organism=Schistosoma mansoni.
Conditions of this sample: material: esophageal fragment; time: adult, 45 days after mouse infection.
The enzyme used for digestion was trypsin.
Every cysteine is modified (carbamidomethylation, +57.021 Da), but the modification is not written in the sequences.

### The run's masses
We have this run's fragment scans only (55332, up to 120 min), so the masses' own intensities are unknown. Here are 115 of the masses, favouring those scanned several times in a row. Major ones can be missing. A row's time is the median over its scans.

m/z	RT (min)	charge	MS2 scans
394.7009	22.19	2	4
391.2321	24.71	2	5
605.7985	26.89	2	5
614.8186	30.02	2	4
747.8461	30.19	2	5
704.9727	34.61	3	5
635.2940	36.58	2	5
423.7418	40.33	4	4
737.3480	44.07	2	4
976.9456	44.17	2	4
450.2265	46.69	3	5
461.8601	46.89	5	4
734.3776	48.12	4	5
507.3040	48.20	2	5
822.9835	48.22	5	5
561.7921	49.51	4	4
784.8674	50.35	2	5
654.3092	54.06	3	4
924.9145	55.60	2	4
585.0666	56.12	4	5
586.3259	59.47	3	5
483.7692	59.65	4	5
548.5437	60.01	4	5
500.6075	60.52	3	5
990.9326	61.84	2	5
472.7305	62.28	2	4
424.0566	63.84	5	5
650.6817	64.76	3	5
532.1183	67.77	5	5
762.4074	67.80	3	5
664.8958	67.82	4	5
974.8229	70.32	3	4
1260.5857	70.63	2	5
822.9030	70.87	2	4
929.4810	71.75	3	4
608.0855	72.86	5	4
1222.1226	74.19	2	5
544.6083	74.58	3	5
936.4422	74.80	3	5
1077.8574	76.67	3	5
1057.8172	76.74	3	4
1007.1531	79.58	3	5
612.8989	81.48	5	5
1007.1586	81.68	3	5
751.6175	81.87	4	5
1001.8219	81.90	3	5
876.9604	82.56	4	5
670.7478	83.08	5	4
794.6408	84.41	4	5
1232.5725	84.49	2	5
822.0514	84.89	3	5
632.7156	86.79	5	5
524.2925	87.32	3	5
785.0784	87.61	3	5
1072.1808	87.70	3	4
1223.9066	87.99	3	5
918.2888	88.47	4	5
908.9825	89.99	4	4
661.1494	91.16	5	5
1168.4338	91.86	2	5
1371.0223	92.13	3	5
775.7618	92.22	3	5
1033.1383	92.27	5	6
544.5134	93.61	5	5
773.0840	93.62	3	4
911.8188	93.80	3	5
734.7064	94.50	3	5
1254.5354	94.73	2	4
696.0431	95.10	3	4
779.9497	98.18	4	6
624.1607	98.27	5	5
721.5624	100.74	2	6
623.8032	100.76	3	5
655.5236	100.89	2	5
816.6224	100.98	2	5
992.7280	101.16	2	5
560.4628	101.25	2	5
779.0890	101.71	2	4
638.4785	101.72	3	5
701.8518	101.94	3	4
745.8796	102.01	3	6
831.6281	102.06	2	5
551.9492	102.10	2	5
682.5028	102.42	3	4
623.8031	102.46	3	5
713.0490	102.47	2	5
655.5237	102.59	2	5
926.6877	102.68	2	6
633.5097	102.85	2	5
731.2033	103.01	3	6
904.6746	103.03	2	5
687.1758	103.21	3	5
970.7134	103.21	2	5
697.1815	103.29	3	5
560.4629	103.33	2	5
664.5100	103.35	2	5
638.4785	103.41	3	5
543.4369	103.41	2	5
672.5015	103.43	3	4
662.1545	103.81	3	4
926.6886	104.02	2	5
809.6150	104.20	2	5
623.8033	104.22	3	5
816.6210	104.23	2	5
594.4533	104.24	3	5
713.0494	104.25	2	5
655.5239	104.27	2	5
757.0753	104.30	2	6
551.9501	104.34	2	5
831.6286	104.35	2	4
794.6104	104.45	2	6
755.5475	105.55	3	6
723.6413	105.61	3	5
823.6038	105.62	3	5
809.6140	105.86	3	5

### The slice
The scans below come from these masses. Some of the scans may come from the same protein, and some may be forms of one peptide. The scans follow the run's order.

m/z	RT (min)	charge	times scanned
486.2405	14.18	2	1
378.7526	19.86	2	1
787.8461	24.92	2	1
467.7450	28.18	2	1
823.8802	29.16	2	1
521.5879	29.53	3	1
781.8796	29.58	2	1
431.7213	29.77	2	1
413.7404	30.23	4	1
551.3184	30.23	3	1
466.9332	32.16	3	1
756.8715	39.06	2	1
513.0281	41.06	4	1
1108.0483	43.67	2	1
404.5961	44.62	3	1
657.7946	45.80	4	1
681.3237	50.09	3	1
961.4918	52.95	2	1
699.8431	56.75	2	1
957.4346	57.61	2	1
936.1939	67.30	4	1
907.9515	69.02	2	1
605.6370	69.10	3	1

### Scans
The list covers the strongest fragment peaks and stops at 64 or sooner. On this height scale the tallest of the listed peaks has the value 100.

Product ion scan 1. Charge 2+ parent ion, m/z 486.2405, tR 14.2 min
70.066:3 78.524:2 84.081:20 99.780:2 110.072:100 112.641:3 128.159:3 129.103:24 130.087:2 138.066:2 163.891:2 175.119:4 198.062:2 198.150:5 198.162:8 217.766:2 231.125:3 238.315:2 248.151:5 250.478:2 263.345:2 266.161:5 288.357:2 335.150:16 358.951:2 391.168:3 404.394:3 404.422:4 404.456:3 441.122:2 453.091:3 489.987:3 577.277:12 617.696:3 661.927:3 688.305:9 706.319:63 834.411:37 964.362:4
Proposed peptide: HKELECR - firm, 99%
Protein: non-specific serine/threonine protein kinase (A0A5K4ELN3)
Annotation:
70.066 3 none
78.524 2 none
84.081 20 immonium K-NH3
99.780 2 none
110.072 100 immonium H
112.641 3 none
128.159 3 none
129.103 24 none
130.087 2 none
138.066 2 none
163.891 2 none
175.119 4 y1
198.062 2 none
198.150 5 none
198.162 8 none
217.766 2 none
231.125 3 none
238.315 2 none
248.151 5 b2-H2O
250.478 2 none
263.345 2 none
266.161 5 b2
288.357 2 none
335.150 16 y2
358.951 2 none
391.168 3 none
404.394 3 none
404.422 4 none
404.456 3 none
441.122 2 none
453.091 3 none
489.987 3 none
577.277 12 y4
617.696 3 none
661.927 3 none
688.305 9 y5-H2O
706.319 63 y5
834.411 37 y6
964.362 4 none

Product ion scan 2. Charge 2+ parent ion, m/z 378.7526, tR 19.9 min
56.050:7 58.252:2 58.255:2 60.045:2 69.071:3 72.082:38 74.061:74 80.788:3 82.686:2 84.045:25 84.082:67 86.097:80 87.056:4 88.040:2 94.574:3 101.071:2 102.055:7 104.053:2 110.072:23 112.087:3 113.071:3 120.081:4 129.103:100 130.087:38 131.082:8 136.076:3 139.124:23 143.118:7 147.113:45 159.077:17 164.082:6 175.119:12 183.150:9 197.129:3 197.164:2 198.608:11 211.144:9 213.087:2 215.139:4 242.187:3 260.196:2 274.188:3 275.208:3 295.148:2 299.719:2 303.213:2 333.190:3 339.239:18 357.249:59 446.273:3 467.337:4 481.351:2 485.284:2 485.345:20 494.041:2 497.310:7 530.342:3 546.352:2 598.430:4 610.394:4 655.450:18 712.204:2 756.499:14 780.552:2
Proposed peptide: TGLKPIK - firm, 99%
Protein: non-specific serine/threonine protein kinase (A0A5K4ELN3)
Annotation:
56.050 7 none
58.252 2 none
58.255 2 none
60.045 2 none
69.071 3 none
72.082 38 none
74.061 74 a1
80.788 3 none
82.686 2 none
84.045 25 none
84.082 67 immonium K-NH3
86.097 80 immonium L/I
87.056 4 none
88.040 2 none
94.574 3 none
101.071 2 none
102.055 7 none
104.053 2 none
110.072 23 none
112.087 3 none
113.071 3 none
120.081 4 none
129.103 100 y1-H2O
130.087 38 y1-NH3
131.082 8 a2
136.076 3 none
139.124 23 none
143.118 7 none
147.113 45 y1
159.077 17 b2
164.082 6 none
175.119 12 none
183.150 9 internal-PI-CO
197.129 3 none
197.164 2 none
198.608 11 none
211.144 9 internal-PI
213.087 2 none
215.139 4 none
242.187 3 y2-H2O
260.196 2 y2
274.188 3 none
275.208 3 none
295.148 2 none
299.719 2 y5²⁺
303.213 2 none
333.190 3 none
339.239 18 y3-H2O
357.249 59 y3
446.273 3 none
467.337 4 y4-H2O
481.351 2 none
485.284 2 none
485.345 20 y4
494.041 2 none
497.310 7 b5
530.342 3 none
546.352 2 none
598.430 4 y5
610.394 4 b6
655.450 18 y6
712.204 2 none
756.499 14 prec
780.552 2 none

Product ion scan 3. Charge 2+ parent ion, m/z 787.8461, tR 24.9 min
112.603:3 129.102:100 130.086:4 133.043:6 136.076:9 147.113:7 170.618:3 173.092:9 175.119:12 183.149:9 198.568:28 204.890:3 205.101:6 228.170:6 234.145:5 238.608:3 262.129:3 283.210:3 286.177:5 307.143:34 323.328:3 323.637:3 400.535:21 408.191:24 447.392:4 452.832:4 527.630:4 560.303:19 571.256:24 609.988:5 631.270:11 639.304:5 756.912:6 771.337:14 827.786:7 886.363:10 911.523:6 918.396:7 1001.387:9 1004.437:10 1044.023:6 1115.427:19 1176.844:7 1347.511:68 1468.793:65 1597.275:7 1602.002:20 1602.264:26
Proposed peptide: KVTMNDDAEYTCK - firm, 99%
Protein: non-specific serine/threonine protein kinase (A0A5K4ELN3)
Annotation:
112.603 3 none
129.102 100 y1-H2O
130.086 4 y1-NH3
133.043 6 immonium C(cam)
136.076 9 immonium Y
147.113 7 y1
170.618 3 none
173.092 9 none
175.119 12 none
183.149 9 none
198.568 28 none
204.890 3 none
205.101 6 none
228.170 6 b2
234.145 5 none
238.608 3 none
262.129 3 none
283.210 3 none
286.177 5 none
307.143 34 y2
323.328 3 none
323.637 3 none
400.535 21 none
408.191 24 y3
447.392 4 none
452.832 4 none
527.630 4 none
560.303 19 none
571.256 24 y4
609.988 5 none
631.270 11 none
639.304 5 none
756.912 6 none
771.337 14 y6
827.786 7 none
886.363 10 y7
911.523 6 none
918.396 7 none
1001.387 9 y8
1004.437 10 b9
1044.023 6 none
1115.427 19 y9
1176.844 7 none
1347.511 68 y11
1468.793 65 none
1597.275 7 none
1602.002 20 none
1602.264 26 none

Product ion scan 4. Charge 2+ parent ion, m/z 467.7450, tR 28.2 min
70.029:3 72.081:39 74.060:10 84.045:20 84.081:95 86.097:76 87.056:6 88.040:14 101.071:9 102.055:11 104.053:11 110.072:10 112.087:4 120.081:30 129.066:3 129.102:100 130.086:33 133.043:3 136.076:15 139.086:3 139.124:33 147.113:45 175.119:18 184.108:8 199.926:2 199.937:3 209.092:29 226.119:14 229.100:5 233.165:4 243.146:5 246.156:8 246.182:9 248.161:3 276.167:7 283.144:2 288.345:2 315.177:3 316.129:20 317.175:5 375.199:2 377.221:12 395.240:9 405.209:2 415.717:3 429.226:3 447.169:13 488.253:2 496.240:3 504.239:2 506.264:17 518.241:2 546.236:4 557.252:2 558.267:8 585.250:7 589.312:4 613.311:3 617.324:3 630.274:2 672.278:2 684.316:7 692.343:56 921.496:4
Proposed peptide: NKWEMVK - firm, 99%
Protein: non-specific serine/threonine protein kinase (A0A5K4ELN3)
Annotation:
70.029 3 none
72.081 39 immonium V
74.060 10 none
84.045 20 immonium E-H2O
84.081 95 immonium K-NH3
86.097 76 none
87.056 6 a1
88.040 14 none
101.071 9 none
102.055 11 immonium E
104.053 11 immonium M
110.072 10 none
112.087 4 none
120.081 30 none
129.066 3 none
129.102 100 y1-H2O
130.086 33 y1-NH3
133.043 3 none
136.076 15 none
139.086 3 none
139.124 33 none
147.113 45 y1
175.119 18 none
184.108 8 none
199.926 2 none
199.937 3 none
209.092 29 none
226.119 14 b2-NH3
229.100 5 none
233.165 4 none
243.146 5 b2
246.156 8 none
246.182 9 y2
248.161 3 none
276.167 7 none
283.144 2 none
288.345 2 none
315.177 3 none
316.129 20 none
317.175 5 none
375.199 2 none
377.221 12 y3
395.240 9 none
405.209 2 none
415.717 3 none
429.226 3 b3
447.169 13 internal-WEM
488.253 2 y4-H2O
496.240 3 none
504.239 2 none
506.264 17 y4
518.241 2 none
546.236 4 internal-WEMV
557.252 2 none
558.267 8 b4
585.250 7 none
589.312 4 none
613.311 3 none
617.324 3 none
630.274 2 none
672.278 2 b5-NH3
684.316 7 none
692.343 56 y5
921.496 4 none

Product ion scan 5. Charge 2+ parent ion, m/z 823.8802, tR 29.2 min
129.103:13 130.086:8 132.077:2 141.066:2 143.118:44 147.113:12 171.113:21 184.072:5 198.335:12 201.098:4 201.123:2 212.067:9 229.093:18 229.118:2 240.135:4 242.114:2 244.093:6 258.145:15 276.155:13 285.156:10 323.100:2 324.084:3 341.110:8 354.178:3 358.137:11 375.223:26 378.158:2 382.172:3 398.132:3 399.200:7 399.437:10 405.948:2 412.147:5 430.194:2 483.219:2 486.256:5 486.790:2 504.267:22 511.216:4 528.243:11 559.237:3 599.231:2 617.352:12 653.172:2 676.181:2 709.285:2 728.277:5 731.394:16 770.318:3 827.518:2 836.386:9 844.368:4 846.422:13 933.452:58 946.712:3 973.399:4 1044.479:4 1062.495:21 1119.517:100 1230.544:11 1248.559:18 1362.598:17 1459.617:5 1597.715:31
Proposed peptide: AVNNEGESDNLEVEK - firm, 99%
Protein: non-specific serine/threonine protein kinase (A0A5K4ELN3)
Annotation:
129.103 13 y1-H2O
130.086 8 y1-NH3
132.077 2 none
141.066 2 none
143.118 44 a2
147.113 12 y1
171.113 21 b2
184.072 5 none
198.335 12 none
201.098 4 internal-NN-CO
201.123 2 internal-EV-CO
212.067 9 none
229.093 18 internal-NN
229.118 2 internal-EV
240.135 4 none
242.114 2 none
244.093 6 internal-NE
258.145 15 y2-H2O
276.155 13 y2
285.156 10 b3
323.100 2 none
324.084 3 none
341.110 8 none
354.178 3 none
358.137 11 internal-NNE
375.223 26 y3
378.158 2 none
382.172 3 b4-NH3
398.132 3 none
399.200 7 b4
399.437 10 none
405.948 2 none
412.147 5 none
430.194 2 internal-SDNL
483.219 2 none
486.256 5 y4-H2O
486.790 2 none
504.267 22 y4
511.216 4 b5-NH3
528.243 11 b5
559.237 3 none
599.231 2 none
617.352 12 y5
653.172 2 none
676.181 2 none
709.285 2 none
728.277 5 none
731.394 16 y6
770.318 3 none
827.518 2 none
836.386 9 none
844.368 4 none
846.422 13 y7
933.452 58 y8
946.712 3 none
973.399 4 none
1044.479 4 y9-H2O
1062.495 21 y9
1119.517 100 y10
1230.544 11 y11-H2O
1248.559 18 y11
1362.598 17 y12
1459.617 5 y13-NH3
1597.715 31 none

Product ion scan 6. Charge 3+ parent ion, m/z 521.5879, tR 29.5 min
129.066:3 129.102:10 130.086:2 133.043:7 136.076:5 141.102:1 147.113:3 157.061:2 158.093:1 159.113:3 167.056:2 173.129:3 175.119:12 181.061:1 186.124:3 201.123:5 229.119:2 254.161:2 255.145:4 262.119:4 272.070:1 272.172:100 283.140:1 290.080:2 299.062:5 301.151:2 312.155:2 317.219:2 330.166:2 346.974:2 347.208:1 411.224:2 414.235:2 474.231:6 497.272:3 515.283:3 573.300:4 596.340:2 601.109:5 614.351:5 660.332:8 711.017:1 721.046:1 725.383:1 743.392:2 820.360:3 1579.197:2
Proposed peptide: GKDLTVECSVSDPR - firm, 99%
Protein: non-specific serine/threonine protein kinase (A0A5K4ELN3)
Annotation:
129.066 3 none
129.102 10 none
130.086 2 none
133.043 7 immonium C(cam)
136.076 5 none
141.102 1 none
147.113 3 none
157.061 2 none
158.093 1 y1-NH3
159.113 3 none
167.056 2 none
173.129 3 internal-TV-CO
175.119 12 y1
181.061 1 none
186.124 3 b2
201.123 5 internal-TV
229.119 2 internal-DL
254.161 2 y2-H2O
255.145 4 y2-NH3
262.119 4 none
272.070 1 internal-EC-H2O
272.172 100 y2
283.140 1 b3-H2O
290.080 2 internal-EC
299.062 5 none
301.151 2 b3
312.155 2 internal-DLT-H2O
317.219 2 none
330.166 2 internal-DLT
346.974 2 none
347.208 1 none
411.224 2 none
414.235 2 b4
474.231 6 y4
497.272 3 b5-H2O
515.283 3 b5
573.300 4 y5
596.340 2 b6-H2O
601.109 5 none
614.351 5 b6
660.332 8 y6
711.017 1 none
721.046 1 none
725.383 1 b7-H2O
743.392 2 b7
820.360 3 y7
1579.197 2 none

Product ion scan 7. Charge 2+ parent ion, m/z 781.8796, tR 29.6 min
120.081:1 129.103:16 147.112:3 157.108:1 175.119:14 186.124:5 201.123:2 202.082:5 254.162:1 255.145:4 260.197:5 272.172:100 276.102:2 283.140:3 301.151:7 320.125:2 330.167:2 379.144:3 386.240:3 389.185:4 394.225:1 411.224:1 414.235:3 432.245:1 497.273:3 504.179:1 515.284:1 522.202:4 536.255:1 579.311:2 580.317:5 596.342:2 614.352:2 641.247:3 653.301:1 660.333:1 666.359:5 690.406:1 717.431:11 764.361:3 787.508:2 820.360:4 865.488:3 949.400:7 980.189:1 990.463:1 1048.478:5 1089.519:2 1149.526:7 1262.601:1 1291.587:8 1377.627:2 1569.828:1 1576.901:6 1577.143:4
The same neutral mass as scan 6, in a different charge state and at about the same time. Shared peaks include scan 6's b3, b4, b5, b6, y1, y2, y6 and y7.
Proposed peptide: GKDLTVECSVSDPR - firm, 99%
Protein: non-specific serine/threonine protein kinase (A0A5K4ELN3)
Annotation:
120.081 1 none
129.103 16 none
147.112 3 none
157.108 1 y1-H2O
175.119 14 y1
186.124 5 b2
201.123 2 internal-TV
202.082 5 none
254.162 1 y2-H2O
255.145 4 y2-NH3
260.197 5 none
272.172 100 y2
276.102 2 none
283.140 3 b3-H2O
301.151 7 b3
320.125 2 none
330.167 2 internal-DLT
379.144 3 none
386.240 3 a4
389.185 4 none
394.225 1 none
411.224 1 none
414.235 3 b4
432.245 1 none
497.273 3 b5-H2O
504.179 1 none
515.284 1 b5
522.202 4 none
536.255 1 b10-H2O²⁺
579.311 2 none
580.317 5 none
596.342 2 b6-H2O
614.352 2 b6
641.247 3 none
653.301 1 none
660.333 1 y6
666.359 5 none
690.406 1 none
717.431 11 none
764.361 3 none
787.508 2 none
820.360 4 y7
865.488 3 none
949.400 7 y8
980.189 1 none
990.463 1 b9
1048.478 5 y9
1089.519 2 b10
1149.526 7 y10
1262.601 1 y11
1291.587 8 b12
1377.627 2 y12
1569.828 1 none
1576.901 6 none
1577.143 4 none

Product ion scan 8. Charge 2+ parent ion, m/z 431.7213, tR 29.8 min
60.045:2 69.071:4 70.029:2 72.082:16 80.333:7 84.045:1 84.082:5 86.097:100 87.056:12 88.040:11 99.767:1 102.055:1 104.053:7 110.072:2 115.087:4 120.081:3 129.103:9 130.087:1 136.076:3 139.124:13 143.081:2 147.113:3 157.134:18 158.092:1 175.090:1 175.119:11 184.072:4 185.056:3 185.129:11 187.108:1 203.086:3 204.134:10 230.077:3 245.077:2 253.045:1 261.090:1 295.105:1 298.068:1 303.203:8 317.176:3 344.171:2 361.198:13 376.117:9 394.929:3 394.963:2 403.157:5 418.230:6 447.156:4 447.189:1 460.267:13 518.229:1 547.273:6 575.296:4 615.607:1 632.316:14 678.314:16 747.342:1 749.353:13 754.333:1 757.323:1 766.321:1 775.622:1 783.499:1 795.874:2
Proposed peptide: IAMEDVGK - firm, 99%
Protein: non-specific serine/threonine protein kinase (A0A5K4ELN3)
Annotation:
60.045 2 none
69.071 4 none
70.029 2 none
72.082 16 immonium V
80.333 7 none
84.045 1 immonium E-H2O
84.082 5 immonium K-NH3
86.097 100 immonium L/I
87.056 12 none
88.040 11 immonium D
99.767 1 none
102.055 1 immonium E
104.053 7 immonium M
110.072 2 none
115.087 4 none
120.081 3 none
129.103 9 y1-H2O
130.087 1 y1-NH3
136.076 3 none
139.124 13 none
143.081 2 none
147.113 3 y1
157.134 18 a2
158.092 1 none
175.090 1 internal-AM-CO
175.119 11 none
184.072 4 none
185.056 3 none
185.129 11 b2
187.108 1 y2-NH3
203.086 3 internal-AM
204.134 10 y2
230.077 3 none
245.077 2 internal-ED
253.045 1 none
261.090 1 internal-ME
295.105 1 none
298.068 1 none
303.203 8 y3
317.176 3 none
344.171 2 none
361.198 13 none
376.117 9 internal-MED
394.929 3 none
394.963 2 none
403.157 5 none
418.230 6 y4
447.156 4 internal-AMED
447.189 1 none
460.267 13 none
518.229 1 none
547.273 6 y5
575.296 4 none
615.607 1 none
632.316 14 none
678.314 16 y6
747.342 1 none
749.353 13 y7
754.333 1 none
757.323 1 none
766.321 1 none
775.622 1 none
783.499 1 none
795.874 2 none
Probably co-isolated: NDGDVWR, charge 2, m/z 431.20; its peaks: y1 175.119, b2 230.077, y2 361.198, y3 460.267, y4 575.296, y5 632.316, y6 747.342

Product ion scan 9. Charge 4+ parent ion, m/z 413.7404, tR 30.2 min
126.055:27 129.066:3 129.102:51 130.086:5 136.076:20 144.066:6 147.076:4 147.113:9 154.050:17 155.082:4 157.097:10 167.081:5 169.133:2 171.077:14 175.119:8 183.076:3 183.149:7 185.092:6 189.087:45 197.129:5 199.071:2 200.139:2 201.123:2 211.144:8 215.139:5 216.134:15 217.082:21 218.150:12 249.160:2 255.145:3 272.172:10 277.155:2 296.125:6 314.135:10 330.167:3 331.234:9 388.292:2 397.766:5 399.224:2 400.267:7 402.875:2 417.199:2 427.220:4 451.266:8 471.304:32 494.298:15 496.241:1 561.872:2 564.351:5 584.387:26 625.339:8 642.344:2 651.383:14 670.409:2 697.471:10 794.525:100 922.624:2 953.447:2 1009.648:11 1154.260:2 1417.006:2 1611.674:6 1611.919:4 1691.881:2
Proposed peptide: SEPSEISKPLIAKPR - firm, 99%
Protein: non-specific serine/threonine protein kinase (A0A5K4ELN3)
Annotation:
126.055 27 none
129.066 3 none
129.102 51 none
130.086 5 none
136.076 20 none
144.066 6 none
147.076 4 none
147.113 9 none
154.050 17 none
155.082 4 none
157.097 10 internal-PS-CO
167.081 5 internal-PS-H2O
169.133 2 none
171.077 14 none
175.119 8 y1
183.076 3 none
183.149 7 internal-PL-CO
185.092 6 internal-PS
189.087 45 a2
197.129 5 none
199.071 2 b2-H2O
200.139 2 internal-AK
201.123 2 internal-IS
211.144 8 internal-PL
215.139 5 none
216.134 15 internal-SK
217.082 21 b2
218.150 12 none
249.160 2 none
255.145 3 y2-NH3
272.172 10 y2
277.155 2 none
296.125 6 b3-H2O
314.135 10 b3
330.167 3 internal-SEI
331.234 9 none
388.292 2 none
397.766 5 y7²⁺
399.224 2 none
400.267 7 y3
402.875 2 none
417.199 2 internal-SEIS
427.220 4 internal-PSEI
451.266 8 none
471.304 32 y4
494.298 15 none
496.241 1 none
561.872 2 y10²⁺
564.351 5 none
584.387 26 y5
625.339 8 none
642.344 2 internal-PSEISK
651.383 14 none
670.409 2 none
697.471 10 y6
794.525 100 y7
922.624 2 y8
953.447 2 none
1009.648 11 y9
1154.260 2 none
1417.006 2 none
1611.674 6 none
1611.919 4 none
1691.881 2 none

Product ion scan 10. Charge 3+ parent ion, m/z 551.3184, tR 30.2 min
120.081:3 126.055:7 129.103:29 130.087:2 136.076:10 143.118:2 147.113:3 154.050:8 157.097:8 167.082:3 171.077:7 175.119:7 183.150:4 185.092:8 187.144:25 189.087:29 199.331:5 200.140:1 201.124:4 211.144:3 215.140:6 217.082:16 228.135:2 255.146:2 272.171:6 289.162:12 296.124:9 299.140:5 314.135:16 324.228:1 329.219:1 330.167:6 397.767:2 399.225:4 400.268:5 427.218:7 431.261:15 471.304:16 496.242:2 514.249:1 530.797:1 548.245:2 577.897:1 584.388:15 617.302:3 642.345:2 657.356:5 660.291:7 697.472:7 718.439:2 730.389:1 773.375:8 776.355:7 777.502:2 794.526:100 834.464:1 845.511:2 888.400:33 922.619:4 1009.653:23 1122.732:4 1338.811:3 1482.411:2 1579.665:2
Same neutral mass as scan 9, at another charge and at about the same time. Recurring here: scan 9's y3, y4, y5, y6, y7, y7²⁺, y8 and y9.
Proposed peptide: SEPSEISKPLIAKPR - firm, 99%
Protein: non-specific serine/threonine protein kinase (A0A5K4ELN3)
Annotation:
120.081 3 none
126.055 7 none
129.103 29 none
130.087 2 none
136.076 10 none
143.118 2 none
147.113 3 none
154.050 8 none
157.097 8 internal-PS-CO
167.082 3 internal-PS-H2O
171.077 7 none
175.119 7 y1
183.150 4 internal-PL-CO
185.092 8 internal-PS
187.144 25 none
189.087 29 a2
199.331 5 none
200.140 1 internal-AK
201.124 4 internal-IS
211.144 3 internal-PL
215.140 6 none
217.082 16 b2
228.135 2 none
255.146 2 y2-NH3
272.171 6 y2
289.162 12 none
296.124 9 b3-H2O
299.140 5 none
314.135 16 b3
324.228 1 internal-PLI
329.219 1 internal-ISK
330.167 6 none
397.767 2 y7²⁺
399.225 4 none
400.268 5 y3
427.218 7 internal-PSEI
431.261 15 none
471.304 16 y4
496.242 2 none
514.249 1 internal-PSEIS
530.797 1 none
548.245 2 none
577.897 1 none
584.388 15 y5
617.302 3 none
642.345 2 internal-PSEISK
657.356 5 none
660.291 7 none
697.472 7 y6
718.439 2 y13²⁺
730.389 1 none
773.375 8 none
776.355 7 none
777.502 2 y7-NH3
794.526 100 y7
834.464 1 none
845.511 2 none
888.400 33 none
922.619 4 y8
1009.653 23 y9
1122.732 4 y10
1338.811 3 y12
1482.411 2 none
1579.665 2 none
Probably co-isolated: TIDLCNNPR, charge 2, m/z 551.77; its peaks: b2 215.140, b3 330.167, y5 660.291, y6 773.375, y7 888.400

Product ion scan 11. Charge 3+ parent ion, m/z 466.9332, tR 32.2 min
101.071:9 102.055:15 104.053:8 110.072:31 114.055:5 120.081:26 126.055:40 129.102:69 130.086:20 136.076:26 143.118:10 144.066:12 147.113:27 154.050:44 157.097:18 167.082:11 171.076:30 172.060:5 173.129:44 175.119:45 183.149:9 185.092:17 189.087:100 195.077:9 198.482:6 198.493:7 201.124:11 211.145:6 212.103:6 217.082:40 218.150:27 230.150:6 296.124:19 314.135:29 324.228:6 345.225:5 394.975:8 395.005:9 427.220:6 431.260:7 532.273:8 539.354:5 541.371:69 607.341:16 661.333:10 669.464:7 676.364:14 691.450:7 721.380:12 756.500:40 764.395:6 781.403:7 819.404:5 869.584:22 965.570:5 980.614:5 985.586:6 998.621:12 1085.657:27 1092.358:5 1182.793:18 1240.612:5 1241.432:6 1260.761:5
Against scan 9, this peptide measures about 253.15 Da lighter. Shared peaks include scan 9's b2 and b3. Shifted by that mass: that scan's y3 to 147.113 (y1 here), y4 to 218.150 (y2 here), y7 to 541.371 (y5 here), y8 to 669.464 (y6 here), y9 to 756.500 (y7 here).
Proposed peptide: SEPSEISKPLIAK - firm, 99%
Protein: non-specific serine/threonine protein kinase (A0A5K4ELN3)
Annotation:
101.071 9 none
102.055 15 immonium E
104.053 8 none
110.072 31 none
114.055 5 none
120.081 26 none
126.055 40 none
129.102 69 y1-H2O
130.086 20 y1-NH3
136.076 26 none
143.118 10 none
144.066 12 none
147.113 27 y1
154.050 44 none
157.097 18 none
167.082 11 none
171.076 30 none
172.060 5 none
173.129 44 none
175.119 45 none
183.149 9 none
185.092 17 none
189.087 100 a2
195.077 9 none
198.482 6 none
198.493 7 none
201.124 11 y2-NH3
211.145 6 none
212.103 6 none
217.082 40 b2
218.150 27 y2
230.150 6 none
296.124 19 b3-H2O
314.135 29 b3
324.228 6 internal-PLI
345.225 5 none
394.975 8 none
395.005 9 none
427.220 6 internal-PSEI
431.260 7 none
532.273 8 none
539.354 5 none
541.371 69 y5
607.341 16 none
661.333 10 none
669.464 7 y6
676.364 14 none
691.450 7 none
721.380 12 none
756.500 40 y7
764.395 6 none
781.403 7 none
819.404 5 none
869.584 22 y8
965.570 5 none
980.614 5 y9-H2O
985.586 6 none
998.621 12 y9
1085.657 27 y10
1092.358 5 none
1182.793 18 none
1240.612 5 none
1241.432 6 none
1260.761 5 none

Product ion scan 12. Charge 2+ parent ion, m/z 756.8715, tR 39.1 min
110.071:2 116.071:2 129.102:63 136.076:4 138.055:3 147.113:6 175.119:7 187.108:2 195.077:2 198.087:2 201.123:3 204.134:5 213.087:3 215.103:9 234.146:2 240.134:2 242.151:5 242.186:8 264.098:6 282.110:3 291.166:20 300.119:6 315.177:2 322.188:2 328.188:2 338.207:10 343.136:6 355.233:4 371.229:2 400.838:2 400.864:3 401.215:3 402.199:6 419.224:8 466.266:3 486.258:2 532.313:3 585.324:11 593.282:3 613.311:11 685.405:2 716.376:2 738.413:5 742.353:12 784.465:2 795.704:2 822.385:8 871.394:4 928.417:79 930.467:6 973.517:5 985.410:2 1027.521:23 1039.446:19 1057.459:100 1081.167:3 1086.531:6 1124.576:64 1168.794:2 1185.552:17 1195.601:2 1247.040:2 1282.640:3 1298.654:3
Proposed peptide: VDLKEGEEYQFR - firm, 99%
Protein: non-specific serine/threonine protein kinase (A0A5K4ELN3)
Annotation:
110.071 2 none
116.071 2 none
129.102 63 none
136.076 4 immonium Y
138.055 3 none
147.113 6 none
175.119 7 y1
187.108 2 a2
195.077 2 none
198.087 2 none
201.123 3 none
204.134 5 none
213.087 3 none
215.103 9 b2
234.146 2 none
240.134 2 none
242.151 5 none
242.186 8 internal-LK
264.098 6 none
282.110 3 none
291.166 20 none
300.119 6 none
315.177 2 none
322.188 2 y2
328.188 2 b3
338.207 10 none
343.136 6 none
355.233 4 none
371.229 2 internal-LKE
400.838 2 none
400.864 3 none
401.215 3 none
402.199 6 none
419.224 8 none
466.266 3 none
486.258 2 internal-DLKE
532.313 3 none
585.324 11 b5
593.282 3 y9²⁺
613.311 11 y4
685.405 2 none
716.376 2 none
738.413 5 none
742.353 12 y5
784.465 2 none
795.704 2 none
822.385 8 none
871.394 4 y6
928.417 79 y7
930.467 6 none
973.517 5 none
985.410 2 none
1027.521 23 none
1039.446 19 y8-H2O
1057.459 100 y8
1081.167 3 none
1086.531 6 none
1124.576 64 none
1168.794 2 none
1185.552 17 y9
1195.601 2 none
1247.040 2 none
1282.640 3 none
1298.654 3 y10

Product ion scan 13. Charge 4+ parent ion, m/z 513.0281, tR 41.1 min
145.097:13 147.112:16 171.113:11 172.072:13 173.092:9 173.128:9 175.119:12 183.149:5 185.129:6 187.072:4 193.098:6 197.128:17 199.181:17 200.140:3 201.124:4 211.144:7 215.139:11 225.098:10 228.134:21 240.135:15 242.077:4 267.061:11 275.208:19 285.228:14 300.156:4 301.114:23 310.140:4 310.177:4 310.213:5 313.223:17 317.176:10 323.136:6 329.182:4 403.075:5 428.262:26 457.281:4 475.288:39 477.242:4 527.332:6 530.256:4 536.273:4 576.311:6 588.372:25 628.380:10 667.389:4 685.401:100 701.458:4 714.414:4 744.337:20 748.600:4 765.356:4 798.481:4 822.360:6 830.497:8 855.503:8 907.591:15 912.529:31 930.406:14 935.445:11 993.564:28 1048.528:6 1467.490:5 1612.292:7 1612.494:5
Proposed peptide: NGELITANDKYEILAEKK - firm, 99%
Protein: non-specific serine/threonine protein kinase (A0A5K4ELN3)
Annotation:
145.097 13 none
147.112 16 y1
171.113 11 none
172.072 13 b2
173.092 9 none
173.128 9 none
175.119 12 none
183.149 5 none
185.129 6 none
187.072 4 none
193.098 6 none
197.128 17 none
199.181 17 none
200.140 3 none
201.124 4 none
211.144 7 none
215.139 11 none
225.098 10 none
228.134 21 none
240.135 15 none
242.077 4 none
267.061 11 none
275.208 19 y2
285.228 14 none
300.156 4 internal-GEL
301.114 23 b3
310.140 4 none
310.177 4 none
310.213 5 none
313.223 17 none
317.176 10 none
323.136 6 none
329.182 4 internal-AEK
403.075 5 none
428.262 26 none
457.281 4 y4-H2O
475.288 39 y4
477.242 4 none
527.332 6 none
530.256 4 none
536.273 4 none
576.311 6 none
588.372 25 y5
628.380 10 none
667.389 4 none
685.401 100 none
701.458 4 y6
714.414 4 none
744.337 20 none
748.600 4 none
765.356 4 none
798.481 4 none
822.360 6 none
830.497 8 y7
855.503 8 none
907.591 15 none
912.529 31 none
930.406 14 none
935.445 11 none
993.564 28 y8
1048.528 6 none
1467.490 5 none
1612.292 7 none
1612.494 5 none

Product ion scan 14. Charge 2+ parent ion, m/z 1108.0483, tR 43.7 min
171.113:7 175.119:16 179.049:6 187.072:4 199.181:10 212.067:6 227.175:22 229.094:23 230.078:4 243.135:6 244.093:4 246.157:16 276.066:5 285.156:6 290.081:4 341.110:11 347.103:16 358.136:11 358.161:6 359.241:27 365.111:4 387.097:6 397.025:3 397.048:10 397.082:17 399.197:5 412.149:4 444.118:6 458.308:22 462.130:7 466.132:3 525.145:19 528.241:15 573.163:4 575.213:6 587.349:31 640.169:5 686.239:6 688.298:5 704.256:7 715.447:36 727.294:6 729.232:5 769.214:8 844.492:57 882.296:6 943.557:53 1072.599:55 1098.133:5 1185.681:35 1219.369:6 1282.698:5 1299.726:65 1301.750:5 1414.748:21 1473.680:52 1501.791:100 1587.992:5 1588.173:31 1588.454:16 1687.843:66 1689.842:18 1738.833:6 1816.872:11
Compared with scan 5, this peptide measures about 568.34 Da heavier. Shared peaks include that scan's b2, b3, b4 and b5. Moved by the same mass: that scan's y1 to 715.447 (y6 here), y2 to 844.492 (y7 here), y3 to 943.557 (y8 here), y4 to 1072.599 (y9 here), y5 to 1185.681 (y10 here).
Proposed peptide: AVNNEGESDNLEVEKEVLAR - firm, 99%
Protein: non-specific serine/threonine protein kinase (A0A5K4ELN3)
Annotation:
171.113 7 b2
175.119 16 y1
179.049 6 none
187.072 4 internal-EG
199.181 10 none
212.067 6 none
227.175 22 none
229.094 23 internal-NN
230.078 4 internal-DN
243.135 6 internal-LE
244.093 4 internal-NE
246.157 16 y2
276.066 5 none
285.156 6 b3
290.081 4 none
341.110 11 none
347.103 16 none
358.136 11 internal-NNE
358.161 6 internal-EVE
359.241 27 y3
365.111 4 none
387.097 6 none
397.025 3 none
397.048 10 none
397.082 17 none
399.197 5 b4
412.149 4 none
444.118 6 none
458.308 22 y4
462.130 7 none
466.132 3 none
525.145 19 none
528.241 15 b5
573.163 4 none
575.213 6 none
587.349 31 y5
640.169 5 none
686.239 6 none
688.298 5 none
704.256 7 none
715.447 36 y6
727.294 6 none
729.232 5 none
769.214 8 none
844.492 57 y7
882.296 6 none
943.557 53 y8
1072.599 55 y9
1098.133 5 none
1185.681 35 y10
1219.369 6 none
1282.698 5 y11-NH3
1299.726 65 y11
1301.750 5 none
1414.748 21 y12
1473.680 52 none
1501.791 100 y13
1587.992 5 none
1588.173 31 none
1588.454 16 none
1687.843 66 y15
1689.842 18 none
1738.833 6 none
1816.872 11 y16

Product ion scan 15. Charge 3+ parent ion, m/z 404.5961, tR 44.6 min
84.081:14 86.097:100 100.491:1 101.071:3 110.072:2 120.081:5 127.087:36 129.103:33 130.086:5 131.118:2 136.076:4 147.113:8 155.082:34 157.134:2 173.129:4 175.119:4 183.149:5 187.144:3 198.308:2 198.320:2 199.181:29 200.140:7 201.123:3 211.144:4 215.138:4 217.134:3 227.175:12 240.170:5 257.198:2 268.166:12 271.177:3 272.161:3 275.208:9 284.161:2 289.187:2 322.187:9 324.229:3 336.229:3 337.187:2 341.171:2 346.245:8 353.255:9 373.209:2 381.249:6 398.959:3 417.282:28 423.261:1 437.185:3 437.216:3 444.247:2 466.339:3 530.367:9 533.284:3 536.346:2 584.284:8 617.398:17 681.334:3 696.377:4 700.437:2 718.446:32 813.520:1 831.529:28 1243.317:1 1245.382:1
Proposed peptide: GPLILTSLAAKK - firm, 99%
Protein: non-specific serine/threonine protein kinase (A0A5K4ELN3)
Annotation:
84.081 14 immonium K-NH3
86.097 100 immonium L/I
100.491 1 none
101.071 3 none
110.072 2 none
120.081 5 none
127.087 36 a2
129.103 33 y1-H2O
130.086 5 y1-NH3
131.118 2 none
136.076 4 none
147.113 8 y1
155.082 34 b2
157.134 2 none
173.129 4 internal-SL-CO
175.119 4 none
183.149 5 internal-PL-CO
187.144 3 internal-LT-CO
198.308 2 none
198.320 2 none
199.181 29 internal-LI-CO
200.140 7 internal-AK
201.123 3 internal-SL
211.144 4 internal-PL
215.138 4 internal-LT
217.134 3 none
227.175 12 internal-LI
240.170 5 a3
257.198 2 y2-H2O
268.166 12 b3
271.177 3 internal-AAK
272.161 3 internal-SLA
275.208 9 y2
284.161 2 none
289.187 2 none
322.187 9 none
324.229 3 internal-PLI
336.229 3 none
337.187 2 none
341.171 2 none
346.245 8 y3
353.255 9 a4
373.209 2 internal-TSLA
381.249 6 b4
398.959 3 none
417.282 28 y4
423.261 1 none
437.185 3 none
437.216 3 none
444.247 2 none
466.339 3 none
530.367 9 y5
533.284 3 none
536.346 2 none
584.284 8 none
617.398 17 y6
681.334 3 none
696.377 4 none
700.437 2 y7-H2O
718.446 32 y7
813.520 1 y8-H2O
831.529 28 y8
1243.317 1 none
1245.382 1 none

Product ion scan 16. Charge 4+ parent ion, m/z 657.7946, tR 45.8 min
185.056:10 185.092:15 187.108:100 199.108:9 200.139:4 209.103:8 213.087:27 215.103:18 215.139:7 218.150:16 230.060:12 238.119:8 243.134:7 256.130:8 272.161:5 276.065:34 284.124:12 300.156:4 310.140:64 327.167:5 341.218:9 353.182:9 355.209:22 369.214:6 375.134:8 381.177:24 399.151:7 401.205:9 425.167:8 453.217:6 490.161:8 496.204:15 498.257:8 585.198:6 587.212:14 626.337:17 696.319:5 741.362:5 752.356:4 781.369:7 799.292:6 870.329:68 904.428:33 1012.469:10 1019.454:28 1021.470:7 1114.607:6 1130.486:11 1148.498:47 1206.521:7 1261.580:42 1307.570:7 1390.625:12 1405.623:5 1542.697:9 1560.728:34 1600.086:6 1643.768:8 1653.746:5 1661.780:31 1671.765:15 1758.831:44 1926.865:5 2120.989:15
Proposed peptide: DVCDPPDAPTGLEIEDYDRDHAK - firm, 99%
Protein: non-specific serine/threonine protein kinase (A0A5K4ELN3)
Annotation:
185.056 10 none
185.092 15 internal-DP-CO
187.108 100 a2
199.108 9 internal-PT
200.139 4 y2-H2O
209.103 8 internal-HA
213.087 27 internal-DP
215.103 18 b2
215.139 7 internal-LE-CO
218.150 16 y2
230.060 12 none
238.119 8 internal-PTG-H2O
243.134 7 internal-LE
256.130 8 internal-PTG
272.161 5 internal-TGL
276.065 34 internal-CD
284.124 12 internal-PDA
300.156 4 internal-GLE
310.140 64 internal-DPP
327.167 5 internal-APTG
341.218 9 none
353.182 9 none
355.209 22 y3
369.214 6 internal-PTGL
375.134 8 b3
381.177 24 internal-PPDA
399.151 7 none
401.205 9 internal-TGLE
425.167 8 internal-DPPD
453.217 6 none
490.161 8 b4
496.204 15 none
498.257 8 internal-PTGLE
585.198 6 none
587.212 14 b5
626.337 17 y5
696.319 5 none
741.362 5 y6
752.356 4 y12²⁺
781.369 7 none
799.292 6 b7
870.329 68 b8
904.428 33 y7
1012.469 10 y18-H2O²⁺
1019.454 28 y8
1021.470 7 y18²⁺
1114.607 6 none
1130.486 11 y9-H2O
1148.498 47 y9
1206.521 7 none
1261.580 42 y10
1307.570 7 none
1390.625 12 y11
1405.623 5 none
1542.697 9 none
1560.728 34 y13
1600.086 6 none
1643.768 8 y14-H2O
1653.746 5 none
1661.780 31 y14
1671.765 15 none
1758.831 44 y15
1926.865 5 none
2120.989 15 y19-H2O

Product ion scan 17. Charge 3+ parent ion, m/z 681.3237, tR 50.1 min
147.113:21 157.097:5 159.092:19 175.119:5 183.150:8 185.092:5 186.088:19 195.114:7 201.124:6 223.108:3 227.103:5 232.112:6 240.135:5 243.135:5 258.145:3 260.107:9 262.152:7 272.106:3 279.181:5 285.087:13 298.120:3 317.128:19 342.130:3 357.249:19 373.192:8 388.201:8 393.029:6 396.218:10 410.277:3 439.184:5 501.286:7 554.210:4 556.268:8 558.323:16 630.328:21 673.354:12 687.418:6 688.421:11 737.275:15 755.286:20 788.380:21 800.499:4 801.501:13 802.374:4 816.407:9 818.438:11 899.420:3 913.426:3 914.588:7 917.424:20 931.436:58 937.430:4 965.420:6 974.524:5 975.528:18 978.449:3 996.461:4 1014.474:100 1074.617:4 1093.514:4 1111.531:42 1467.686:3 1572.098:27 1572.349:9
Proposed peptide: KCVLEWDPPEDDGGSPIK - firm, 99%
Protein: non-specific serine/threonine protein kinase (A0A5K4ELN3)
Annotation:
147.113 21 y1
157.097 5 internal-SP-CO
159.092 19 immonium W
175.119 5 none
183.150 8 none
185.092 5 internal-SP
186.088 19 none
195.114 7 internal-PP
201.124 6 none
223.108 3 none
227.103 5 internal-PE
232.112 6 internal-CV-CO
240.135 5 none
243.135 5 internal-LE
258.145 3 none
260.107 9 internal-CV
262.152 7 none
272.106 3 b2-NH3
279.181 5 none
285.087 13 none
298.120 3 none
317.128 19 none
342.130 3 internal-PED
357.249 19 y3
373.192 8 internal-CVL
388.201 8 b3
393.029 6 none
396.218 10 none
410.277 3 none
439.184 5 internal-DPPE
501.286 7 b4
554.210 4 internal-PPEDD
556.268 8 y11²⁺
558.323 16 y6
630.328 21 b5
673.354 12 y7
687.418 6 none
688.421 11 none
737.275 15 none
755.286 20 none
788.380 21 y8
800.499 4 none
801.501 13 none
802.374 4 none
816.407 9 b6
818.438 11 none
899.420 3 none
913.426 3 b7-H2O
914.588 7 none
917.424 20 y9
931.436 58 b7
937.430 4 none
965.420 6 none
974.524 5 none
975.528 18 none
978.449 3 none
996.461 4 y10-H2O
1014.474 100 y10
1074.617 4 none
1093.514 4 y11-H2O
1111.531 42 y11
1467.686 3 none
1572.098 27 none
1572.349 9 none

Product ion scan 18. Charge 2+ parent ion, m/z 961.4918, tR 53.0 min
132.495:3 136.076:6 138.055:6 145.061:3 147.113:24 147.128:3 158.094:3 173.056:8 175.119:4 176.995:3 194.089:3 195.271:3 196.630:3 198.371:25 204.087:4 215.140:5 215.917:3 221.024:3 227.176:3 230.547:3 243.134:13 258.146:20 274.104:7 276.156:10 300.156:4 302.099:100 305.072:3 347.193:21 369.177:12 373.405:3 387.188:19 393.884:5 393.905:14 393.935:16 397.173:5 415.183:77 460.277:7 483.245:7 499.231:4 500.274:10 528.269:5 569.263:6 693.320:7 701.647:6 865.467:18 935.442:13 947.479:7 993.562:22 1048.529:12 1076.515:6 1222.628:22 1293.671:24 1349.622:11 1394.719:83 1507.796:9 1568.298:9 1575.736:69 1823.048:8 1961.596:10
Proposed peptide: N(deam)GELITANDKYEILAEK - firm, 98%
Protein: non-specific serine/threonine protein kinase (A0A5K4ELN3)
Annotation:
132.495 3 none
136.076 6 immonium Y
138.055 6 none
145.061 3 a2
147.113 24 y1
147.128 3 none
158.094 3 none
173.056 8 b2
175.119 4 none
176.995 3 none
194.089 3 none
195.271 3 none
196.630 3 none
198.371 25 none
204.087 4 none
215.140 5 internal-IT
215.917 3 none
221.024 3 none
227.176 3 internal-LI
230.547 3 none
243.134 13 internal-EL
258.146 20 y2-H2O
274.104 7 a3
276.156 10 y2
300.156 4 internal-GEL
302.099 100 b3
305.072 3 none
347.193 21 y3
369.177 12 none
373.405 3 none
387.188 19 a4
393.884 5 none
393.905 14 none
393.935 16 none
397.173 5 b4-H2O
415.183 77 b4
460.277 7 y4
483.245 7 none
499.231 4 none
500.274 10 a5
528.269 5 b5
569.263 6 none
693.320 7 none
701.647 6 none
865.467 18 y7
935.442 13 none
947.479 7 none
993.562 22 y8
1048.529 12 none
1076.515 6 none
1222.628 22 y10
1293.671 24 y11
1349.622 11 b12
1394.719 83 y12
1507.796 9 y13
1568.298 9 none
1575.736 69 none
1823.048 8 none
1961.596 10 none

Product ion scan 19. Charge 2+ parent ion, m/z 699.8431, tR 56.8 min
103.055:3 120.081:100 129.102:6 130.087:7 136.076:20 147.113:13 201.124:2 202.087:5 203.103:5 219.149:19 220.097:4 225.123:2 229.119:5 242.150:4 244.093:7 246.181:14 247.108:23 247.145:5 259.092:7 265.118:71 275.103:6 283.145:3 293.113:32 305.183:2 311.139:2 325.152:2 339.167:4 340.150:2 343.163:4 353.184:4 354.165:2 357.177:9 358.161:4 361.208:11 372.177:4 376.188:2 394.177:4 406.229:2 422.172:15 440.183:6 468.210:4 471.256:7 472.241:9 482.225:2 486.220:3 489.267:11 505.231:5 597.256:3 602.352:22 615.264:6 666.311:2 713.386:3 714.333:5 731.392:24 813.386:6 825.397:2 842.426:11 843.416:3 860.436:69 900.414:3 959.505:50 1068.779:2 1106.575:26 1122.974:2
Proposed peptide: EYFVEELQDVK - firm, 99%
Protein: non-specific serine/threonine protein kinase (A0A5K4ELN3)
Annotation:
103.055 3 none
120.081 100 immonium F
129.102 6 y1-H2O
130.087 7 y1-NH3
136.076 20 immonium Y
147.113 13 y1
201.124 2 internal-VE-CO
202.087 5 none
203.103 5 none
219.149 19 internal-FV-CO
220.097 4 none
225.123 2 none
229.119 5 internal-VE
242.150 4 internal-LQ
244.093 7 internal-QD
246.181 14 y2
247.108 23 none
247.145 5 internal-FV
259.092 7 internal-EE
265.118 71 a2
275.103 6 b2-H2O
283.145 3 internal-YF-CO
293.113 32 b2
305.183 2 none
311.139 2 internal-YF
325.152 2 none
339.167 4 none
340.150 2 internal-VEE-H2O
343.163 4 internal-QDV
353.184 4 none
354.165 2 internal-EEL-H2O
357.177 9 internal-LQD
358.161 4 internal-VEE
361.208 11 y3
372.177 4 internal-EEL
376.188 2 internal-FVE
394.177 4 none
406.229 2 none
422.172 15 b3-H2O
440.183 6 b3
468.210 4 none
471.256 7 y4-H2O
472.241 9 y4-NH3
482.225 2 none
486.220 3 internal-ELQD
489.267 11 y4
505.231 5 internal-FVEE
597.256 3 none
602.352 22 y5
615.264 6 none
666.311 2 none
713.386 3 y6-H2O
714.333 5 none
731.392 24 y6
813.386 6 none
825.397 2 none
842.426 11 y7-H2O
843.416 3 y7-NH3
860.436 69 y7
900.414 3 none
959.505 50 y8
1068.779 2 none
1106.575 26 y9
1122.974 2 none

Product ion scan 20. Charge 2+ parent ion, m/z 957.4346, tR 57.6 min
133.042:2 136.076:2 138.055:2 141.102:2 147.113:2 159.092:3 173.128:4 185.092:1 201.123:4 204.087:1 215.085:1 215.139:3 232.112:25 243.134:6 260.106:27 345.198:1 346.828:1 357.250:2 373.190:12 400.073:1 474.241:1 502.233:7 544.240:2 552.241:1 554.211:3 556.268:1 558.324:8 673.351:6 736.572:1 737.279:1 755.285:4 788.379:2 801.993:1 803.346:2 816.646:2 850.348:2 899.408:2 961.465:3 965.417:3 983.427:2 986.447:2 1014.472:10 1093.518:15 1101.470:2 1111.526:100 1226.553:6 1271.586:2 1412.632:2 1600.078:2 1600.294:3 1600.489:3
Against scan 17, the neutral mass is about 128.09 Da lighter. Recurring here: that scan's y1, y3, y6, y7, y8, y10, y11 and y11²⁺. Moved by the same mass: scan 17's b3 to 260.106 (b2 here), b4 to 373.190 (b3 here), b5 to 502.233 (b4 here), b7 to 803.346 (b6 here).
Proposed peptide: CVLEWDPPEDDGGSPIK - firm, 99%
Protein: non-specific serine/threonine protein kinase (A0A5K4ELN3)
Annotation:
133.042 2 a1
136.076 2 none
138.055 2 none
141.102 2 none
147.113 2 y1
159.092 3 immonium W
173.128 4 none
185.092 1 internal-SP
201.123 4 none
204.087 1 none
215.085 1 none
215.139 3 internal-LE-CO
232.112 25 a2
243.134 6 internal-LE
260.106 27 b2
345.198 1 a3
346.828 1 none
357.250 2 y3
373.190 12 b3
400.073 1 none
474.241 1 a4
502.233 7 b4
544.240 2 internal-LEWD
552.241 1 none
554.211 3 internal-PPEDD
556.268 1 y11²⁺
558.324 8 y6
673.351 6 y7
736.572 1 none
737.279 1 none
755.285 4 none
788.379 2 y8
801.993 1 none
803.346 2 b6
816.646 2 none
850.348 2 none
899.408 2 y9-H2O
961.465 3 none
965.417 3 none
983.427 2 none
986.447 2 none
1014.472 10 y10
1093.518 15 y11-H2O
1101.470 2 none
1111.526 100 y11
1226.553 6 y12
1271.586 2 none
1412.632 2 y13
1600.078 2 none
1600.294 3 none
1600.489 3 none

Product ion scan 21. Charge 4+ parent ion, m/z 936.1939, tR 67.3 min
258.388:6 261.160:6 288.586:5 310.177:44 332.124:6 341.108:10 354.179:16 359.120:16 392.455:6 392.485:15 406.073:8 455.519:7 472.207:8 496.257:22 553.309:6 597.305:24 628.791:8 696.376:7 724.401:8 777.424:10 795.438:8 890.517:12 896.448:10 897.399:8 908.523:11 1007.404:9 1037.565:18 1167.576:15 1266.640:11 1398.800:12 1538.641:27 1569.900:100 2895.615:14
Proposed peptide: ELKPQQALENDELVTFECEVSDRDAEVTWYK - good, 90%
Protein: non-specific serine/threonine protein kinase (A0A5K4ELN3)
Annotation:
258.388 6 none
261.160 6 none
288.586 5 none
310.177 44 y2
332.124 6 none
341.108 10 internal-END-H2O
354.179 16 internal-PQQ
359.120 16 internal-END
392.455 6 none
392.485 15 none
406.073 8 none
455.519 7 none
472.207 8 internal-LEND
496.257 22 y3
553.309 6 none
597.305 24 y4
628.791 8 none
696.376 7 y5
724.401 8 b6
777.424 10 b7-H2O
795.438 8 b7
890.517 12 b8-H2O
896.448 10 y7
897.399 8 none
908.523 11 b8
1007.404 9 none
1037.565 18 b9
1167.576 15 y9
1266.640 11 b11
1398.800 12 none
1538.641 27 none
1569.900 100 none
2895.615 14 none

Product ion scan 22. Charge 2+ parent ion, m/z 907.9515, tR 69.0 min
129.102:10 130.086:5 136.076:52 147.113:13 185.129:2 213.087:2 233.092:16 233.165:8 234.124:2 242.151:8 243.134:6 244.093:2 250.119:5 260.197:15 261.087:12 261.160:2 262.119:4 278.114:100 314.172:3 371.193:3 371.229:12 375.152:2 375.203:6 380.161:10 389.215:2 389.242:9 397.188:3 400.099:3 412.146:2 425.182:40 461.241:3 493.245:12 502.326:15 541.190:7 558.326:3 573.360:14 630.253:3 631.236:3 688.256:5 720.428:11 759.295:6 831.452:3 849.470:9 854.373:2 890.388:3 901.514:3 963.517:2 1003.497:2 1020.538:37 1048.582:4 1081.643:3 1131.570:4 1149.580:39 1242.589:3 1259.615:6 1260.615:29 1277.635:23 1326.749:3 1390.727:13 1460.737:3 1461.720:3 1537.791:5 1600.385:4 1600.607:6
Proposed peptide: YNFLQEGNEFALEIK - firm, 99%
Protein: non-specific serine/threonine protein kinase (A0A5K4ELN3)
Annotation:
129.102 10 y1-H2O
130.086 5 y1-NH3
136.076 52 immonium Y
147.113 13 y1
185.129 2 internal-AL
213.087 2 none
233.092 16 none
233.165 8 internal-FL-CO
234.124 2 internal-NF-CO
242.151 8 internal-LQ
243.134 6 internal-LE
244.093 2 internal-NE
250.119 5 a2
260.197 15 y2
261.087 12 b2-NH3
261.160 2 internal-FL
262.119 4 internal-NF
278.114 100 b2
314.172 3 internal-ALE
371.193 3 internal-LQE
371.229 12 y3-H2O
375.152 2 none
375.203 6 internal-NFL
380.161 10 none
389.215 2 internal-FLQ
389.242 9 y3
397.188 3 a3
400.099 3 none
412.146 2 none
425.182 40 b3
461.241 3 internal-EFAL
493.245 12 none
502.326 15 y4
541.190 7 none
558.326 3 none
573.360 14 y5
630.253 3 none
631.236 3 none
688.256 5 none
720.428 11 y6
759.295 6 none
831.452 3 none
849.470 9 y7
854.373 2 none
890.388 3 none
901.514 3 none
963.517 2 y8
1003.497 2 none
1020.538 37 y9
1048.582 4 none
1081.643 3 none
1131.570 4 y10-H2O
1149.580 39 y10
1242.589 3 none
1259.615 6 y11-H2O
1260.615 29 y11-NH3
1277.635 23 y11
1326.749 3 none
1390.727 13 y12
1460.737 3 none
1461.720 3 none
1537.791 5 y13
1600.385 4 none
1600.607 6 none

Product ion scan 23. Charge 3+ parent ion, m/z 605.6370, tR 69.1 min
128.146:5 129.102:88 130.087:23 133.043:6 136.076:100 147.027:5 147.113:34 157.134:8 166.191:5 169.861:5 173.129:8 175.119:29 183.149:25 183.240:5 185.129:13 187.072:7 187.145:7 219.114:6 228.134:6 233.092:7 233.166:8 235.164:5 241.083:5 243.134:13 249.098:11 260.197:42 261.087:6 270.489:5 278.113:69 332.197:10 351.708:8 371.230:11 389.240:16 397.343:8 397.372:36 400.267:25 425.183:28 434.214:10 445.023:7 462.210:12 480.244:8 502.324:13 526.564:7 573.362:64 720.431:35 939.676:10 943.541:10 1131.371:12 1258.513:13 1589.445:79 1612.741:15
Same neutral mass as scan 22, in a different charge state and at about the same time. The peaks in common include that scan's b2, b3, y1, y2, y3, y4, y5 and y6.
Proposed peptide: YNFLQEGNEFALEIK - firm, 99%
Protein: non-specific serine/threonine protein kinase (A0A5K4ELN3)
Annotation:
128.146 5 none
129.102 88 y1-H2O
130.087 23 y1-NH3
133.043 6 none
136.076 100 immonium Y
147.027 5 none
147.113 34 y1
157.134 8 internal-AL-CO
166.191 5 none
169.861 5 none
173.129 8 none
175.119 29 none
183.149 25 none
183.240 5 none
185.129 13 internal-AL
187.072 7 internal-EG
187.145 7 none
219.114 6 internal-FA
228.134 6 none
233.092 7 none
233.166 8 none
235.164 5 none
241.083 5 none
243.134 13 internal-LE
249.098 11 none
260.197 42 y2
261.087 6 b2-NH3
270.489 5 none
278.113 69 b2
332.197 10 internal-FAL
351.708 8 none
371.230 11 y3-H2O
389.240 16 y3
397.343 8 none
397.372 36 none
400.267 25 none
425.183 28 b3
434.214 10 none
445.023 7 none
462.210 12 none
480.244 8 none
502.324 13 y4
526.564 7 none
573.362 64 y5
720.431 35 y6
939.676 10 none
943.541 10 none
1131.371 12 none
1258.513 13 none
1589.445 79 none
1612.741 15 none

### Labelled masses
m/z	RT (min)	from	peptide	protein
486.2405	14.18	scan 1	HKELECR	non-specific serine/threonine protein kinase (A0A5K4ELN3)
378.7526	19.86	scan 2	TGLKPIK	non-specific serine/threonine protein kinase (A0A5K4ELN3)
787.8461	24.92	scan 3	KVTMNDDAEYTCK	non-specific serine/threonine protein kinase (A0A5K4ELN3)
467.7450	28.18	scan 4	NKWEMVK	non-specific serine/threonine protein kinase (A0A5K4ELN3)
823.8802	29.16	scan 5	AVNNEGESDNLEVEK	non-specific serine/threonine protein kinase (A0A5K4ELN3)
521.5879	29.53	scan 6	GKDLTVECSVSDPR	non-specific serine/threonine protein kinase (A0A5K4ELN3)
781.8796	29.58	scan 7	GKDLTVECSVSDPR	non-specific serine/threonine protein kinase (A0A5K4ELN3)
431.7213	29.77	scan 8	IAMEDVGK	non-specific serine/threonine protein kinase (A0A5K4ELN3)
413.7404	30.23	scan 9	SEPSEISKPLIAKPR	non-specific serine/threonine protein kinase (A0A5K4ELN3)
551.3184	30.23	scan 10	SEPSEISKPLIAKPR	non-specific serine/threonine protein kinase (A0A5K4ELN3)
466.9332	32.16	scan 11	SEPSEISKPLIAK	non-specific serine/threonine protein kinase (A0A5K4ELN3)
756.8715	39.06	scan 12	VDLKEGEEYQFR	non-specific serine/threonine protein kinase (A0A5K4ELN3)
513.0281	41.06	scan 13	NGELITANDKYEILAEKK	non-specific serine/threonine protein kinase (A0A5K4ELN3)
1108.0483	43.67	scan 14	AVNNEGESDNLEVEKEVLAR	non-specific serine/threonine protein kinase (A0A5K4ELN3)
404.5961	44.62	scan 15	GPLILTSLAAKK	non-specific serine/threonine protein kinase (A0A5K4ELN3)
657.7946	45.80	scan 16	DVCDPPDAPTGLEIEDYDRDHAK	non-specific serine/threonine protein kinase (A0A5K4ELN3)
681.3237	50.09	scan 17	KCVLEWDPPEDDGGSPIK	non-specific serine/threonine protein kinase (A0A5K4ELN3)
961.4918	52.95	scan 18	N(deam)GELITANDKYEILAEK	non-specific serine/threonine protein kinase (A0A5K4ELN3)
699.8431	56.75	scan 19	EYFVEELQDVK	non-specific serine/threonine protein kinase (A0A5K4ELN3)
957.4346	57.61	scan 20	CVLEWDPPEDDGGSPIK	non-specific serine/threonine protein kinase (A0A5K4ELN3)
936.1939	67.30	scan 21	ELKPQQALENDELVTFECEVSDRDAEVTWYK	non-specific serine/threonine protein kinase (A0A5K4ELN3)
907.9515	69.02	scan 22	YNFLQEGNEFALEIK	non-specific serine/threonine protein kinase (A0A5K4ELN3)
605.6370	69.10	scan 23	YNFLQEGNEFALEIK	non-specific serine/threonine protein kinase (A0A5K4ELN3)

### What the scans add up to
- Scans 1, 2, 3, 4, 5, 6, 7, 8, 9, 10, 11, 12, 13, 14, 15, 16, 17, 18, 19, 20, 21, 22 and 23: 20 peptides of non-specific serine/threonine protein kinase (A0A5K4ELN3). These scans cover residues 599-609, 645-659, 661-668, 706-719, 787-835, 844-856, 888-894, 1064-1092, 1133-1175, 1202-1208, 1217-1228, 1238-1252 and 1261-1267 of its 6393 residues.